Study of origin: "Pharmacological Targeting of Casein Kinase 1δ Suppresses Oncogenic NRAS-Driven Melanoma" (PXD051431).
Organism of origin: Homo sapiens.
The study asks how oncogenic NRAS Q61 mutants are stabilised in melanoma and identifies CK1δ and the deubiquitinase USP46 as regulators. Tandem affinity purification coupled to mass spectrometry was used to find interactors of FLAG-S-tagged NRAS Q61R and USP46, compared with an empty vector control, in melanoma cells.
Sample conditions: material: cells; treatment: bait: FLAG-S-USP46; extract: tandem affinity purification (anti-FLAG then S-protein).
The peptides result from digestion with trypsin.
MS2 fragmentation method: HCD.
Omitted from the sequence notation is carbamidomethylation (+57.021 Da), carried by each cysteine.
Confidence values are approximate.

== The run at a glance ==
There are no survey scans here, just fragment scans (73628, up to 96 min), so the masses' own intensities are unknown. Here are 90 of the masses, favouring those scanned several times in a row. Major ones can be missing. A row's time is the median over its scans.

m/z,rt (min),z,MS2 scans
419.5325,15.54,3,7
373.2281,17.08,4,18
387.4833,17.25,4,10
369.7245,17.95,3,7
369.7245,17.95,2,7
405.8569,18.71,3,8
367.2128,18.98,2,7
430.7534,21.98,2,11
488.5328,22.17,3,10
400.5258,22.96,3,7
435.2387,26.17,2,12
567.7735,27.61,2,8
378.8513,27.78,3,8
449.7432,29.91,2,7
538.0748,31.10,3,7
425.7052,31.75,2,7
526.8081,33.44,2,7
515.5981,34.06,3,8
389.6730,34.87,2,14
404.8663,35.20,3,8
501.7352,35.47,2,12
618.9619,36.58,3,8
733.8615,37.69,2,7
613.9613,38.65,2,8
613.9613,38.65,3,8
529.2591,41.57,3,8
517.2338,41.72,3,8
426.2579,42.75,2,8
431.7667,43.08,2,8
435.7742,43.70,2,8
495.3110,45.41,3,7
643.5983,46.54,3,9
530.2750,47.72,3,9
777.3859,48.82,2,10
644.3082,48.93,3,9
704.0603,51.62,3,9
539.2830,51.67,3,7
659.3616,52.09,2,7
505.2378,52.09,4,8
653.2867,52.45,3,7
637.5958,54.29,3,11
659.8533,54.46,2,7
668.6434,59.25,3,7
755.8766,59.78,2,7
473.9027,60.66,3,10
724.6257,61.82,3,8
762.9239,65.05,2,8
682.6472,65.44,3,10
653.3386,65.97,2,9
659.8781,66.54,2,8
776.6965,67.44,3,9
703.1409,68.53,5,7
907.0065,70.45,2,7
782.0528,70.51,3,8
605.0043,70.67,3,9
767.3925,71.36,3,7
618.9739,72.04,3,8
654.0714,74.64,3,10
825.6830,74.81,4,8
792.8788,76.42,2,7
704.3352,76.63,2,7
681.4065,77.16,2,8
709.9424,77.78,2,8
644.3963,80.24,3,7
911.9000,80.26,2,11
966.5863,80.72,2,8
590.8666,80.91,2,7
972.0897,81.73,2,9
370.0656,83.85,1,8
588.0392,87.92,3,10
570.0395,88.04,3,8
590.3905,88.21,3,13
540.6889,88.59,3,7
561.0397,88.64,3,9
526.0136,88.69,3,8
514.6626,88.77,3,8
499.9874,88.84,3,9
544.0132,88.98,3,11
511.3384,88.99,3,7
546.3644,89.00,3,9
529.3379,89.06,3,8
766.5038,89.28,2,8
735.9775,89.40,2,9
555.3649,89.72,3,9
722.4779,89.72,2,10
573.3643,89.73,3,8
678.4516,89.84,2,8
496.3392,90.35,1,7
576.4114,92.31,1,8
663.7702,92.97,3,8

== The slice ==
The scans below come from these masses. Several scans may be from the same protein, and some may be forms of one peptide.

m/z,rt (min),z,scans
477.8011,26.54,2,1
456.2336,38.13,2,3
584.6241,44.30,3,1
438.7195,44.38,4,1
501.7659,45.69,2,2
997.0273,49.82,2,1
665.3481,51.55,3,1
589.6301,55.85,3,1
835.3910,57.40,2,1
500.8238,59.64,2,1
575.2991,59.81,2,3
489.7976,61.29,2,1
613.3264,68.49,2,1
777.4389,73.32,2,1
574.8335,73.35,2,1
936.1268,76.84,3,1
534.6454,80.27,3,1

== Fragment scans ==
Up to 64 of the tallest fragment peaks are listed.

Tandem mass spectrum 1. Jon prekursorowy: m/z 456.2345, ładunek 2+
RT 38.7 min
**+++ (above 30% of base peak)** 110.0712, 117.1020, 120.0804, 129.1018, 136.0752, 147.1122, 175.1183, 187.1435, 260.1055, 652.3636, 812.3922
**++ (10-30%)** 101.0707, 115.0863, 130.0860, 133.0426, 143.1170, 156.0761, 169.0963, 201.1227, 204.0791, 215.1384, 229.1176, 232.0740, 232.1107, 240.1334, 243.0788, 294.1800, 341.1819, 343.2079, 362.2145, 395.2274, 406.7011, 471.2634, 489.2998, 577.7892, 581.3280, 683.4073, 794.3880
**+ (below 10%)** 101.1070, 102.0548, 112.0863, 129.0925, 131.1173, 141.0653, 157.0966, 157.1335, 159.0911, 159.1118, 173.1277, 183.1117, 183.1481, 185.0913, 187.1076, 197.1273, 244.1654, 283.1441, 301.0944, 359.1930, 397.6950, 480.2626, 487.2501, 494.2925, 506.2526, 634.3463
Possible sequences:
#1 VCASVTFK 99%
What each peak is:
- y(1), 147.1122
- y(2), 294.1800
- y(3), 395.2274
- y(4), 494.2925
- y(5), 581.3280
- y(6), 652.3636
- y(7), 812.3922
- y(7)(2+), 406.7011
- b(2), 260.1055
- y(1)-18, 129.1018
- y(1)-17, 130.0860
- y(7)-18, 794.3880
- y(7)-18(2+), 397.6950
- a(2), 232.1107
- internal ASVT, 359.1930
- imm. K, 101.1070
- imm. F, 120.0804
- imm. C(cam), 133.0426

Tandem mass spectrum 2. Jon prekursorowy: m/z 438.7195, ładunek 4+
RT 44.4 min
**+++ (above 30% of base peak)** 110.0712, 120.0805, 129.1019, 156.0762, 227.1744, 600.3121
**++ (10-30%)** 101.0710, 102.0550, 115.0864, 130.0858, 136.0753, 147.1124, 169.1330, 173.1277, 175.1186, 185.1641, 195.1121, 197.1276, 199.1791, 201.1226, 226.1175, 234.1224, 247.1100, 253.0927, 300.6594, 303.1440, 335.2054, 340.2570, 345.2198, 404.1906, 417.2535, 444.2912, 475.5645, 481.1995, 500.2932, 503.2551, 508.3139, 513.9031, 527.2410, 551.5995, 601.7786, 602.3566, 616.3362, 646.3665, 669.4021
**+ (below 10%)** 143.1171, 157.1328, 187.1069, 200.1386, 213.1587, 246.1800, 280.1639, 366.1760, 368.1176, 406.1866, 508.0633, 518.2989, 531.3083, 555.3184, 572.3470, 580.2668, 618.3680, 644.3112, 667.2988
Possible sequences:
#1 VLDHDVSKEEPVTFH 99%
What each peak is:
- y(1), 156.0762
- y(2), 303.1440
- y(3), 404.1906
- y(4), 503.2551
- y(5), 600.3121
- y(5)(2+), 300.6594
- y(11)(2+), 644.3112
- y(12)(3+), 475.5645
- y(13)(3+), 513.9031
- y(14)(3+), 551.5995
- b(2), 213.1587
- b(5), 580.2668
- a(2), 185.1641
- internal LDH, 366.1760
- internal DHD, 368.1176
- internal LDHD, 481.1995
- imm. E, 102.0550
- imm. H, 110.0712
- imm. F, 120.0805

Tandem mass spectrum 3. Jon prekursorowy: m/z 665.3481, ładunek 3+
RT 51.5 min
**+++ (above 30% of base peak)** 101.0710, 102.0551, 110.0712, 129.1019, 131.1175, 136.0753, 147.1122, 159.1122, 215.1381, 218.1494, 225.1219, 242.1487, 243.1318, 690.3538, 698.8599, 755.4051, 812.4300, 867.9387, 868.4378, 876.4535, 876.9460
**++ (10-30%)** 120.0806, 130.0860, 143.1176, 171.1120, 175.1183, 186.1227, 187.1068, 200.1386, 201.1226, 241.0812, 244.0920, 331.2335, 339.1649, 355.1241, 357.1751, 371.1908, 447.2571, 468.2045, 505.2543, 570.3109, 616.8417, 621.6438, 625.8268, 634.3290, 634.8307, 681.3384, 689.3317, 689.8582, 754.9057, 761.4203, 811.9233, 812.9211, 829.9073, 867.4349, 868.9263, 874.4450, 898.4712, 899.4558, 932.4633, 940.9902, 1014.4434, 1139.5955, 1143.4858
Possible sequences:
#1 LQENLQQ(deam)LQHSTNQLAK 70%
#2 LQENLQ(deam)QLQHSTNQLAK 25%
What each peak is, assuming the first:
- y(1), 147.1122
- y(2), 218.1494
- y(3), 331.2335
- y(7), 761.4203
- y(8), 898.4712
- y(10)(2+), 570.3109
- y(11)(2+), 634.8307
- y(12)(2+), 698.8599
- y(13)(2+), 755.4051
- y(14)(2+), 812.4300
- y(15)(2+), 876.9460
- b(2), 242.1487
- b(3), 371.1908
- y(1)-18, 129.1019
- y(1)-17, 130.0860
- y(2)-18, 200.1386
- y(2)-17, 201.1226
- y(9)-17(2+), 505.2543
- y(11)-18(2+), 625.8268
- y(12)-18(2+), 689.8582
- y(12)-17(2+), 690.3538
- y(15)-18(2+), 867.9387
- y(15)-17(2+), 868.4378
- y(16)-17(2+), 932.4633
- b(2)-17, 225.1219
- b(4)-17, 468.2045
- internal Q(deam)L-28, 215.1381
- internal Q(deam)L, 243.1318
- internal EN, 244.0920
- internal ENL-18, 339.1649
- internal ENL, 357.1751
- imm. Q, 101.0710
- imm. E, 102.0551
- imm. H, 110.0712

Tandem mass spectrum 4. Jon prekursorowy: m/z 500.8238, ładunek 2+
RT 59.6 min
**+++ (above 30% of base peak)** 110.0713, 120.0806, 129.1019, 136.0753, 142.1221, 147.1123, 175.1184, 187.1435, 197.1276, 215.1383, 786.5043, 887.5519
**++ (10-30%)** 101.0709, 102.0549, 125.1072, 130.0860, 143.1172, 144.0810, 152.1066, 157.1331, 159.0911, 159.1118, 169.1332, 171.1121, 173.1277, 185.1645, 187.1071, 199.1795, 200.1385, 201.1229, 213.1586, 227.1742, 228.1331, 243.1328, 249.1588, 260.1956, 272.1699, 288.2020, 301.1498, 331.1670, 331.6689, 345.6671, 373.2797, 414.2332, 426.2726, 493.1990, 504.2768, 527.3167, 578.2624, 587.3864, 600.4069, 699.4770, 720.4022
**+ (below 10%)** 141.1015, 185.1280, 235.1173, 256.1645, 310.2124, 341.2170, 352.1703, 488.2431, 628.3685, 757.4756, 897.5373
Possible sequences:
#1 LTSVNILLK 99%
What each peak is:
- y(1), 147.1123
- y(2), 260.1956
- y(3), 373.2797
- y(5), 600.4069
- y(6), 699.4770
- y(7), 786.5043
- y(8), 887.5519
- b(2), 215.1383
- b(6), 628.3685
- y(1)-18, 129.1019
- y(1)-17, 130.0860
- b(2)-18, 197.1276
- a(2), 187.1435
- internal SVN, 301.1498
- internal NIL, 341.2170
- internal SVNI, 414.2332

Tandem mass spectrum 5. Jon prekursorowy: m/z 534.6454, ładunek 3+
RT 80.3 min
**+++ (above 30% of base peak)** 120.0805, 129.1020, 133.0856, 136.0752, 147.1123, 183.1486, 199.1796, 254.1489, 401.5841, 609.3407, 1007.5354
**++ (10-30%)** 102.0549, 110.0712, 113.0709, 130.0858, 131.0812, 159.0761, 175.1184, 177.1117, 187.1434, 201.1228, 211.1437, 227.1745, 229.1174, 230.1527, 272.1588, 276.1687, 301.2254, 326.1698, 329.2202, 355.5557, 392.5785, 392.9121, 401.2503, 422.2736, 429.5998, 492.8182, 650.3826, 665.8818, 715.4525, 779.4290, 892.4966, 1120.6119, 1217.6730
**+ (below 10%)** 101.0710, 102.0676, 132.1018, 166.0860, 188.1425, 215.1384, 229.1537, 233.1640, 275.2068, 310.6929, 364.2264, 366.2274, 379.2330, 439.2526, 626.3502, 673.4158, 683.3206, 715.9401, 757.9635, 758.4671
Possible sequences:
#1 GTILPLDLEDIFKK 99%
What each peak is:
- y(1), 147.1123
- y(2), 275.2068
- y(3), 422.2736
- y(5), 650.3826
- y(6), 779.4290
- y(8), 1007.5354
- y(9), 1120.6119
- y(10), 1217.6730
- y(10)(2+), 609.3407
- y(11)(2+), 665.8818
- b(2), 159.0761
- b(3), 272.1588
- y(1)-18, 129.1020
- y(1)-17, 130.0858
- b(3)-18, 254.1489
- a(2), 131.0812
- internal PLD, 326.1698
- internal LPLD, 439.2526
- internal PLDLED, 683.3206
- imm. E, 102.0549
- imm. F, 120.0805

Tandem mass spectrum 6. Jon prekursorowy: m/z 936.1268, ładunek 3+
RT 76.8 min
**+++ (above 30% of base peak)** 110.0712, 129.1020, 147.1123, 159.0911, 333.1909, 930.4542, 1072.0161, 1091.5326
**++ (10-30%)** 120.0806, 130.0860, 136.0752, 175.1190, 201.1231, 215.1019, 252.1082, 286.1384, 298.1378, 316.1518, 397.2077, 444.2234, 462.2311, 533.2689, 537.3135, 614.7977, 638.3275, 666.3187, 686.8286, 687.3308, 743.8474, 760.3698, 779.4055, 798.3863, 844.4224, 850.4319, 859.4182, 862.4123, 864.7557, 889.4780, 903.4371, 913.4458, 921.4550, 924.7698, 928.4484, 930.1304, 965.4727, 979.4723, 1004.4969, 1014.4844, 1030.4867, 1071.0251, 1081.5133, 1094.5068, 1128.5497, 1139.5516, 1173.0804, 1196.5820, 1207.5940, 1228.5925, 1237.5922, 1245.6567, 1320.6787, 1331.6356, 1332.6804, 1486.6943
Possible sequences:
#1 VDTVNHLADELINSGHSDAATIAEWK 99%
What each peak is:
- y(1), 147.1123
- y(2), 333.1909
- y(3), 462.2311
- y(4), 533.2689
- y(8), 889.4780
- y(9), 1004.4969
- y(10), 1091.5326
- y(11), 1228.5925
- y(11)(2+), 614.7977
- y(13)(2+), 686.8286
- y(14), 1486.6943
- y(14)(2+), 743.8474
- y(17)(2+), 921.4550
- y(19)(2+), 1014.4844
- y(20)(2+), 1071.0251
- y(21)(2+), 1139.5516
- y(22)(2+), 1196.5820
- y(24)(3+), 864.7557
- b(2), 215.1019
- b(3), 316.1518
- b(6), 666.3187
- b(7), 779.4055
- b(8), 850.4319
- b(9), 965.4727
- b(10), 1094.5068
- b(11), 1207.5940
- b(12), 1320.6787
- b(20)(2+), 1030.4867
- b(23)(2+), 1173.0804
- b(24)(2+), 1237.5922
- y(1)-18, 129.1020
- y(1)-17, 130.0860
- y(3)-18, 444.2234
- b(3)-18, 298.1378
- b(4)-18, 397.2077
- b(21)-18(2+), 1072.0161
- b(22)-18(2+), 1128.5497
- a(6), 638.3275
- precursor-18(3+), 930.1304
- precursor-17(3+), 930.4542
- internal TV, 201.1231
- internal NH, 252.1082
- imm. H, 110.0712
- imm. W, 159.0911
- y(13)(2+) iso1, 687.3308

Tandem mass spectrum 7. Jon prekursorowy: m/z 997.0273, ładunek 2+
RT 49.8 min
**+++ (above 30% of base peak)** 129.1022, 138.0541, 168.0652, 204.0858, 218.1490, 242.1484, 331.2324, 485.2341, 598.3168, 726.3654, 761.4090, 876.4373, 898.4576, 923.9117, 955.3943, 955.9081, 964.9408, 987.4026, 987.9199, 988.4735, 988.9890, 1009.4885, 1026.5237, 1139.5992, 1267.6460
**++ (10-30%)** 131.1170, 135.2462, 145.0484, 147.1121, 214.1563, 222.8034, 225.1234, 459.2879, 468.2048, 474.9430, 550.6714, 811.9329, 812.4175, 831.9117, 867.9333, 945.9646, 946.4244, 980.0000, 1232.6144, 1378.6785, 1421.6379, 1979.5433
Possible sequences:
#1 LQENLQQLQHSTNQLAK 99%
What each peak is:
- y(1), 147.1121
- y(2), 218.1490
- y(3), 331.2324
- y(4), 459.2879
- y(7), 761.4090
- y(8), 898.4576
- y(9), 1026.5237
- y(10), 1139.5992
- y(11), 1267.6460
- y(14)(2+), 811.9329
- y(15)(2+), 876.4373
- b(2), 242.1484
- b(4), 485.2341
- b(5), 598.3168
- b(6), 726.3654
- b(10), 1232.6144
- b(14)(2+), 831.9117
- y(1)-18, 129.1022
- y(9)-17, 1009.4885
- y(12)-17, 1378.6785
- y(15)-17(2+), 867.9333
- b(2)-17, 225.1234
- b(4)-17, 468.2048
- a(2), 214.1563

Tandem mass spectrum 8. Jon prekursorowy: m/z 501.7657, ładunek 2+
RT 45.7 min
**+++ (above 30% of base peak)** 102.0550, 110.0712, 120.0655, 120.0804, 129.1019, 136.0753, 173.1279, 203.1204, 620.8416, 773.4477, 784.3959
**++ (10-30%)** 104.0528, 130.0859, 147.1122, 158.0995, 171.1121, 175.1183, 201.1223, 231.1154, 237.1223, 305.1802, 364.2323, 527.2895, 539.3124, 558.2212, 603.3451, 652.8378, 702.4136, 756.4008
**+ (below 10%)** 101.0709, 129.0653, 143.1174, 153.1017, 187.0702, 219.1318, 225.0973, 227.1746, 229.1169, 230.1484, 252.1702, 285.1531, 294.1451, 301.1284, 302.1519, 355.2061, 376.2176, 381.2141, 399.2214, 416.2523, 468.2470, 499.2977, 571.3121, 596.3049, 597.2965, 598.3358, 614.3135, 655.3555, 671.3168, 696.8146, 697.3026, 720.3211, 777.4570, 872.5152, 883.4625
Possible sequences:
#1 LLHYAGEVT 99%
What each peak is:
- y(1), 120.0655
- y(2), 219.1318
- b(2), 227.1746
- b(3), 364.2323
- b(4), 527.2895
- b(5), 598.3358
- b(6), 655.3555
- b(7), 784.3959
- b(8), 883.4625
- y(1)-18, 102.0550
- y(2)-18, 201.1223
- a(4), 499.2977
- a(7), 756.4008
- imm. H, 110.0712
- imm. Y, 136.0753

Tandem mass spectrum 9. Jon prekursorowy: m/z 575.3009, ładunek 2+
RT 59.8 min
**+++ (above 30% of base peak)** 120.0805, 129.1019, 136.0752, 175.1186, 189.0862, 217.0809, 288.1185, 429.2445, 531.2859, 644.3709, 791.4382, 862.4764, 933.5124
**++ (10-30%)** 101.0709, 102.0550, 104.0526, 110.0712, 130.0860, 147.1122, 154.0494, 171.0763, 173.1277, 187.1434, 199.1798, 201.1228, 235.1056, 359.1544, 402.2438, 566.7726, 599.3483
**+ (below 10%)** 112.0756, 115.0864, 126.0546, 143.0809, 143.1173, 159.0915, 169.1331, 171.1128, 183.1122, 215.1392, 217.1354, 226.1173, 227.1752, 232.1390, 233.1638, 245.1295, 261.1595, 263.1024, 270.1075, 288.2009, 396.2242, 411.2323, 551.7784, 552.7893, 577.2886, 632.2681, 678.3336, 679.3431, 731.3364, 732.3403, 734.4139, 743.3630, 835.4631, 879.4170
Possible sequences:
#1 SEAAFIENLR 99%
What each peak is:
- y(1), 175.1186
- y(2), 288.2009
- y(3), 402.2438
- y(4), 531.2859
- y(5), 644.3709
- y(6), 791.4382
- y(6)(2+), 396.2242
- y(7), 862.4764
- y(8), 933.5124
- b(2), 217.0809
- b(3), 288.1185
- b(4), 359.1544
- b(3)-18, 270.1075
- a(2), 189.0862
- internal AA-28, 115.0864
- internal AA, 143.0809
- internal FI-28, 233.1638
- internal FI, 261.1595
- imm. E, 102.0550
- imm. F, 120.0805

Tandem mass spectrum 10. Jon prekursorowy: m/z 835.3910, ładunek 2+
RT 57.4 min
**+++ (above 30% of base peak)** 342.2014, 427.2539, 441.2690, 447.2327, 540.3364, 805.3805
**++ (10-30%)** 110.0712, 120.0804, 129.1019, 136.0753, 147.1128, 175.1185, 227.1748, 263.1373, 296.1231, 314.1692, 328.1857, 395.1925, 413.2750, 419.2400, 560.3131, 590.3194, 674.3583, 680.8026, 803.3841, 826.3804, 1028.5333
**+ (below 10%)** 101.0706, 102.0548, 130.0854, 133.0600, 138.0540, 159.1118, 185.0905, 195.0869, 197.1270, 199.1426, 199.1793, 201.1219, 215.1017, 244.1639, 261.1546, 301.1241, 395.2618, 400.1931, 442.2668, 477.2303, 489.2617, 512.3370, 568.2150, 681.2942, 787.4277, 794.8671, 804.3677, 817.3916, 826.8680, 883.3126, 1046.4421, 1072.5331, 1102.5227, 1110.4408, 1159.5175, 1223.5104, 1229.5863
Possible sequences:
#1 (pyro)-QVVHLNLAEDCM(ox)NK 99%
What each peak is:
- y(1), 147.1128
- y(2), 261.1546
- y(4), 568.2150
- y(7), 883.3126
- y(9), 1110.4408
- y(10), 1223.5104
- y(11)(2+), 680.8026
- b(4), 447.2327
- b(5), 560.3131
- b(6), 674.3583
- b(7), 787.4277
- y(1)-18, 129.1019
- y(1)-17, 130.0854
- a(4), 419.2400
- precursor-64(2+), 803.3841
- precursor-18(2+), 826.3804
- precursor-17(2+), 826.8680
- imm. Q, 101.0706
- imm. E, 102.0548
- imm. H, 110.0712

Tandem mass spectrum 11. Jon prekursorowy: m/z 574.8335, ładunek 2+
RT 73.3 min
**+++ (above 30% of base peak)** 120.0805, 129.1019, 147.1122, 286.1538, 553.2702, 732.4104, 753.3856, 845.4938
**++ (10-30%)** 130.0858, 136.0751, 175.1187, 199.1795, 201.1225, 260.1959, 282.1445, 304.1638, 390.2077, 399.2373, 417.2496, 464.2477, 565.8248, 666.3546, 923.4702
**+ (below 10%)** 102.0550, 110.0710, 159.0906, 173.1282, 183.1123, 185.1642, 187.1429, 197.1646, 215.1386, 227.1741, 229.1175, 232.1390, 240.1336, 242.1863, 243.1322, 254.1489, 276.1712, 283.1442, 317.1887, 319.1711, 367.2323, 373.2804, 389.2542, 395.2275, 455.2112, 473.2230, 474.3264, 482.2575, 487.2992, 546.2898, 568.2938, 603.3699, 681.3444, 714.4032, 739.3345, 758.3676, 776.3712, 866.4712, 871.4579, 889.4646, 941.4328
Possible sequences: no peptide assigned

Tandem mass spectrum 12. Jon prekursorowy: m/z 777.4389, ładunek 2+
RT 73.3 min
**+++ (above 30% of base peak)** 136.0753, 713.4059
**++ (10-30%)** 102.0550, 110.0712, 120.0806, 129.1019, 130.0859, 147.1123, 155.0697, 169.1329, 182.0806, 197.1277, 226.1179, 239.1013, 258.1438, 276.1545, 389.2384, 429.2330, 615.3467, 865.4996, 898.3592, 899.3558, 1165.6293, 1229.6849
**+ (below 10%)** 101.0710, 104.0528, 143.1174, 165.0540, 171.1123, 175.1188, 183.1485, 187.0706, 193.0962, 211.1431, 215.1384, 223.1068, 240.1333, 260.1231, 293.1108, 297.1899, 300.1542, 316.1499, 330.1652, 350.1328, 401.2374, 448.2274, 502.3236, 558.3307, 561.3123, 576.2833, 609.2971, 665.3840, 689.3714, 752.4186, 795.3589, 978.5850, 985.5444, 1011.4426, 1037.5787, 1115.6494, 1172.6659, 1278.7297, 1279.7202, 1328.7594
Possible sequences:
#1 GAPVGGHILSYLLEK 99%
What each peak is:
- y(1), 147.1123
- y(2), 276.1545
- y(3), 389.2384
- y(4), 502.3236
- y(5), 665.3840
- y(6), 752.4186
- y(7), 865.4996
- y(8), 978.5850
- y(9), 1115.6494
- y(9)(2+), 558.3307
- y(10), 1172.6659
- y(11), 1229.6849
- y(11)(2+), 615.3467
- y(12), 1328.7594
- y(13)(2+), 713.4059
- b(3), 226.1179
- b(7), 576.2833
- b(8), 689.3714
- b(12), 1165.6293
- y(1)-18, 129.1019
- y(1)-17, 130.0859
- y(2)-18, 258.1438
- a(2), 101.0710
- internal PV-28, 169.1329
- internal PV, 197.1277
- internal PVGGH, 448.2274
- internal PVGGHI, 561.3123
- imm. E, 102.0550
- imm. H, 110.0712
- imm. Y, 136.0753

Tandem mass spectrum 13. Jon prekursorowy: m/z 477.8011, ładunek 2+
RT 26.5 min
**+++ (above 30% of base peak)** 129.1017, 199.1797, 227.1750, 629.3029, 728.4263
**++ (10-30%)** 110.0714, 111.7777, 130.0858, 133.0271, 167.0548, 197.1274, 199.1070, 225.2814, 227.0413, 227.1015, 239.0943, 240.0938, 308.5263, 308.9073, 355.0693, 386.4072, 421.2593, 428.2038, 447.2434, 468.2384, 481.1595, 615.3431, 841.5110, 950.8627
Possible sequences:
#1 IIIENKPK 70%
What each peak is:
- y(5), 615.3431
- y(6), 728.4263
- y(7), 841.5110
- y(7)(2+), 421.2593
- b(2), 227.1750
- y(1)-18, 129.1017
- y(1)-17, 130.0858
- a(2), 199.1797

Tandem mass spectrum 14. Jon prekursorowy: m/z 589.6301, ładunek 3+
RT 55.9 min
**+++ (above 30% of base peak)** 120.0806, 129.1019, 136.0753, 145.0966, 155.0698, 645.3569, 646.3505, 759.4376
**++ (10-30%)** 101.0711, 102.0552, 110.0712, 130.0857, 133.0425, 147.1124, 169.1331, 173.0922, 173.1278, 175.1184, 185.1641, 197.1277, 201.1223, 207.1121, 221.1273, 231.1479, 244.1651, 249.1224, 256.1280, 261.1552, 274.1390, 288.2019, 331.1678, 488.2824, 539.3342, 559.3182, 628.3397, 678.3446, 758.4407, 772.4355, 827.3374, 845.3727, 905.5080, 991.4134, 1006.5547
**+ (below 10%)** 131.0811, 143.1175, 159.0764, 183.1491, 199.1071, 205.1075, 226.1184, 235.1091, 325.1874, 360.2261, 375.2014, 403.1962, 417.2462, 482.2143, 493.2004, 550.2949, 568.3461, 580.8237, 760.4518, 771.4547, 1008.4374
Possible sequences: none found

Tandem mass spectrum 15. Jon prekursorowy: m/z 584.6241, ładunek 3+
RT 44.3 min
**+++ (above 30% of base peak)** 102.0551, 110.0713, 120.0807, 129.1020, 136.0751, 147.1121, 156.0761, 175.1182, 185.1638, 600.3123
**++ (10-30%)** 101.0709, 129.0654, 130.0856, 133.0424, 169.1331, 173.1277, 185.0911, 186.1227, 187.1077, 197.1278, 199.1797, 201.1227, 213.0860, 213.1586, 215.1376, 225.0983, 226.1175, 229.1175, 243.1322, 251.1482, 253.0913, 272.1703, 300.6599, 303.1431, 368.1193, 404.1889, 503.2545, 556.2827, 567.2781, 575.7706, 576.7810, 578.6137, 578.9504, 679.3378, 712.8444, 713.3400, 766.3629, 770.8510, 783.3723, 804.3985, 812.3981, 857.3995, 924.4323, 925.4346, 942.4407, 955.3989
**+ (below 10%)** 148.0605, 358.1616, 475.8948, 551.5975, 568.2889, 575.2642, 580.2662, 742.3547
Same neutral mass as scan 2, at another charge and at about the same time. The peaks in common include scan 2's b(5), y(1), y(2), y(3), y(4), y(5), y(5)(2+) and y(14)(3+).
Possible sequences:
#1 VLDHDVSKEEPVTFH 99%
What each peak is:
- y(1), 156.0761
- y(2), 303.1431
- y(3), 404.1889
- y(4), 503.2545
- y(5), 600.3123
- y(5)(2+), 300.6599
- y(12)(2+), 712.8444
- y(14)(3+), 551.5975
- b(2), 213.1586
- b(5), 580.2662
- b(6), 679.3378
- b(7), 766.3629
- b(10)(2+), 576.7810
- y(4)-18(2+), 243.1322
- a(2), 185.1638
- precursor-18(3+), 578.6137
- precursor-17(3+), 578.9504
- internal DHD, 368.1193
- imm. E, 102.0551
- imm. H, 110.0713
- imm. F, 120.0807
- y(12)(2+) iso1, 713.3400

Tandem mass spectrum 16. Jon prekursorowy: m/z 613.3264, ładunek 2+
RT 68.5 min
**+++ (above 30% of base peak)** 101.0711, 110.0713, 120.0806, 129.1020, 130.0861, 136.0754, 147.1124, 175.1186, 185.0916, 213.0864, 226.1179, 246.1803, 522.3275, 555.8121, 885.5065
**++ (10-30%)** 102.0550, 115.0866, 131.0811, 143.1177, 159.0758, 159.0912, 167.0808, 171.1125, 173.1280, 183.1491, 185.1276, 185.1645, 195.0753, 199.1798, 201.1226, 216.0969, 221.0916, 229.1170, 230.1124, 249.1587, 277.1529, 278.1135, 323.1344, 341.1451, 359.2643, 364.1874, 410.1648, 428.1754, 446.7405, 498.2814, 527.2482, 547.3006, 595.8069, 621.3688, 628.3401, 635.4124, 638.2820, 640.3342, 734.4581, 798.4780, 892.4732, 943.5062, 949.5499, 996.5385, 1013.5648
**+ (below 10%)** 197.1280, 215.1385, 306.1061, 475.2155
Possible sequences:
#1 N(deam)PQSYLYLVK 99%
What each peak is:
- y(1), 147.1124
- y(2), 246.1803
- y(3), 359.2643
- y(4), 522.3275
- y(5), 635.4124
- y(6), 798.4780
- y(7), 885.5065
- y(8), 1013.5648
- y(9)(2+), 555.8121
- b(2), 213.0864
- b(3), 341.1451
- b(4), 428.1754
- y(1)-18, 129.1020
- y(1)-17, 130.0861
- y(8)-17, 996.5385
- y(8)-18(2+), 498.2814
- y(9)-17(2+), 547.3006
- b(2)-18, 195.0753
- b(3)-18, 323.1344
- b(4)-18, 410.1648
- a(2), 185.0916
- internal QS, 216.0969
- internal PQ, 226.1179
- internal YL-28, 249.1587
- internal YL, 277.1529
- internal SYL, 364.1874
- internal SYLY, 527.2482
- imm. Q, 101.0711
- imm. Y, 136.0754

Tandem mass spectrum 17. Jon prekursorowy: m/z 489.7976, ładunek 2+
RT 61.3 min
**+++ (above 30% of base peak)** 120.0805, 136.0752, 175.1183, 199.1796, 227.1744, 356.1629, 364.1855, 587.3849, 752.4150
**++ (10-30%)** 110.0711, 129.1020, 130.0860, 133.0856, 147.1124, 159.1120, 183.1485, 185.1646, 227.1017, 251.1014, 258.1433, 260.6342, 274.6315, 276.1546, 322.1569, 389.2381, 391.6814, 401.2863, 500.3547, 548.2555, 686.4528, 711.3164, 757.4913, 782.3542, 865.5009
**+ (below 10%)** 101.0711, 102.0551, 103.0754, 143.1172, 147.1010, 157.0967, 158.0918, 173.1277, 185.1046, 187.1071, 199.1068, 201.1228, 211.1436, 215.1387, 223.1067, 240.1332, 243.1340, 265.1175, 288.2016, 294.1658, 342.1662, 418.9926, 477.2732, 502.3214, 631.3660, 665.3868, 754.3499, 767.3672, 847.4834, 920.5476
Relative to scan 12, the neutral mass is about 575.28 Da lighter. Shared peaks include scan 12's y(1), y(2), y(3), y(4), y(5), y(6) and y(7).
Possible sequences:
#1 ILSYLLEK 85%
#2 IISYLIEK 10%
What each peak is, assuming the first:
- y(1), 147.1124
- y(2), 276.1546
- y(3), 389.2381
- y(4), 502.3214
- y(5), 665.3868
- y(6), 752.4150
- y(7), 865.5009
- b(2), 227.1744
- b(4), 477.2732
- y(1)-18, 129.1020
- y(1)-17, 130.0860
- y(2)-18, 258.1433
- y(7)-18, 847.4834
- a(2), 199.1796
- internal LSY, 364.1855
- imm. E, 102.0551
- imm. Y, 136.0752

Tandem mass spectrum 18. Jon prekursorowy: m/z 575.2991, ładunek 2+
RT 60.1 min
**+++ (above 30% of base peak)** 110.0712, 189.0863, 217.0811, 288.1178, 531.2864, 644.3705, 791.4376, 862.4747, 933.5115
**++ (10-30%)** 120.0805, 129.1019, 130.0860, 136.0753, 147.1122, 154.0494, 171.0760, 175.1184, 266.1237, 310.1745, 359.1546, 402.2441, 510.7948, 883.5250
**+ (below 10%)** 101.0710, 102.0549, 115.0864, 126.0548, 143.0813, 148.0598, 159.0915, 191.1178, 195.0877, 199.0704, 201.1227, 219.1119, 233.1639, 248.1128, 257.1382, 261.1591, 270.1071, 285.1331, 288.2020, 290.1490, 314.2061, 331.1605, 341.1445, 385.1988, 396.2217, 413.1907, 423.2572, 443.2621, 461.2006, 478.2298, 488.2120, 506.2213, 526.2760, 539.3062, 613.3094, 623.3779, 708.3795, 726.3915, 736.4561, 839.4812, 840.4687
Same precursor as scan 9 and at about the same time. The peaks in common include that scan's y(2), y(3), y(4), y(5), y(6), y(6)(2+), y(7) and y(8).
Possible sequences:
#1 SEAAFIENLR 99%
What each peak is:
- y(1), 175.1184
- y(2), 288.2020
- y(3), 402.2441
- y(4), 531.2864
- y(5), 644.3705
- y(6), 791.4376
- y(6)(2+), 396.2217
- y(7), 862.4747
- y(8), 933.5115
- b(2), 217.0811
- b(3), 288.1178
- b(4), 359.1546
- b(5), 506.2213
- b(2)-18, 199.0704
- b(3)-18, 270.1071
- b(4)-18, 341.1445
- b(5)-18, 488.2120
- a(2), 189.0863
- a(4), 331.1605
- a(5), 478.2298
- internal AA-28, 115.0864
- internal AA, 143.0813
- internal AF-28, 191.1178
- internal AF, 219.1119
- internal FI-28, 233.1639
- internal FI, 261.1591
- internal AAF, 290.1490
- imm. E, 102.0549
- imm. F, 120.0805

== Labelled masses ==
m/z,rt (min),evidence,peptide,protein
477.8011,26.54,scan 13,IIIENKPK (uncertain),"TOP2A, if the peptide is right"
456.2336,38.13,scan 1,VCASVTFK,CSE1L
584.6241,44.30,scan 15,VLDHDVSKEEPVTFH,NF2
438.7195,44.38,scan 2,VLDHDVSKEEPVTFH,NF2
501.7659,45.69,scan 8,LLHYAGEVT,MYO1C (or a close relative)
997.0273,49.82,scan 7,LQENLQQLQHSTNQLAK,STX12
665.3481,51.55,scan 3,LQENLQQ(deam)LQHSTNQLAK (site uncertain),STX12
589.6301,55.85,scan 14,unassigned,-
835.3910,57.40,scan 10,(pyro)-QVVHLNLAEDCM(ox)NK,STXBP3
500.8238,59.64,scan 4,LTSVNILLK,SPTBN1 (or a close relative)
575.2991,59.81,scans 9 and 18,SEAAFIENLR,MYO1C
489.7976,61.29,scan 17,ILSYLLEK,MYO1C (or a close relative)
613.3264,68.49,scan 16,N(deam)PQSYLYLVK,MYO1C
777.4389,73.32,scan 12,GAPVGGHILSYLLEK,MYO1C
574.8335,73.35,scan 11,unassigned,-
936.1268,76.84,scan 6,VDTVNHLADELINSGHSDAATIAEWK,SPTBN1
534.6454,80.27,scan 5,GTILPLDLEDIFKK,INCENP

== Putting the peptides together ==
- Scans 4 and 6: 2 peptides of Spectrin beta chain, non-erythrocytic 1 (SPTBN1, Q01082). These scans cover residues 1412-1420 and 1755-1780 of its 2364 residues. 1 of the peptides could also come from a close relative.
- Scans 8, 9, 12, 16, 17 and 18: 5 peptides of Unconventional myosin-Ic (MYO1C, O00159). These scans cover residues 59-68, 210-224, 260-269 and 544-552 of its 1063 residues. 2 of the peptides could also come from a close relative.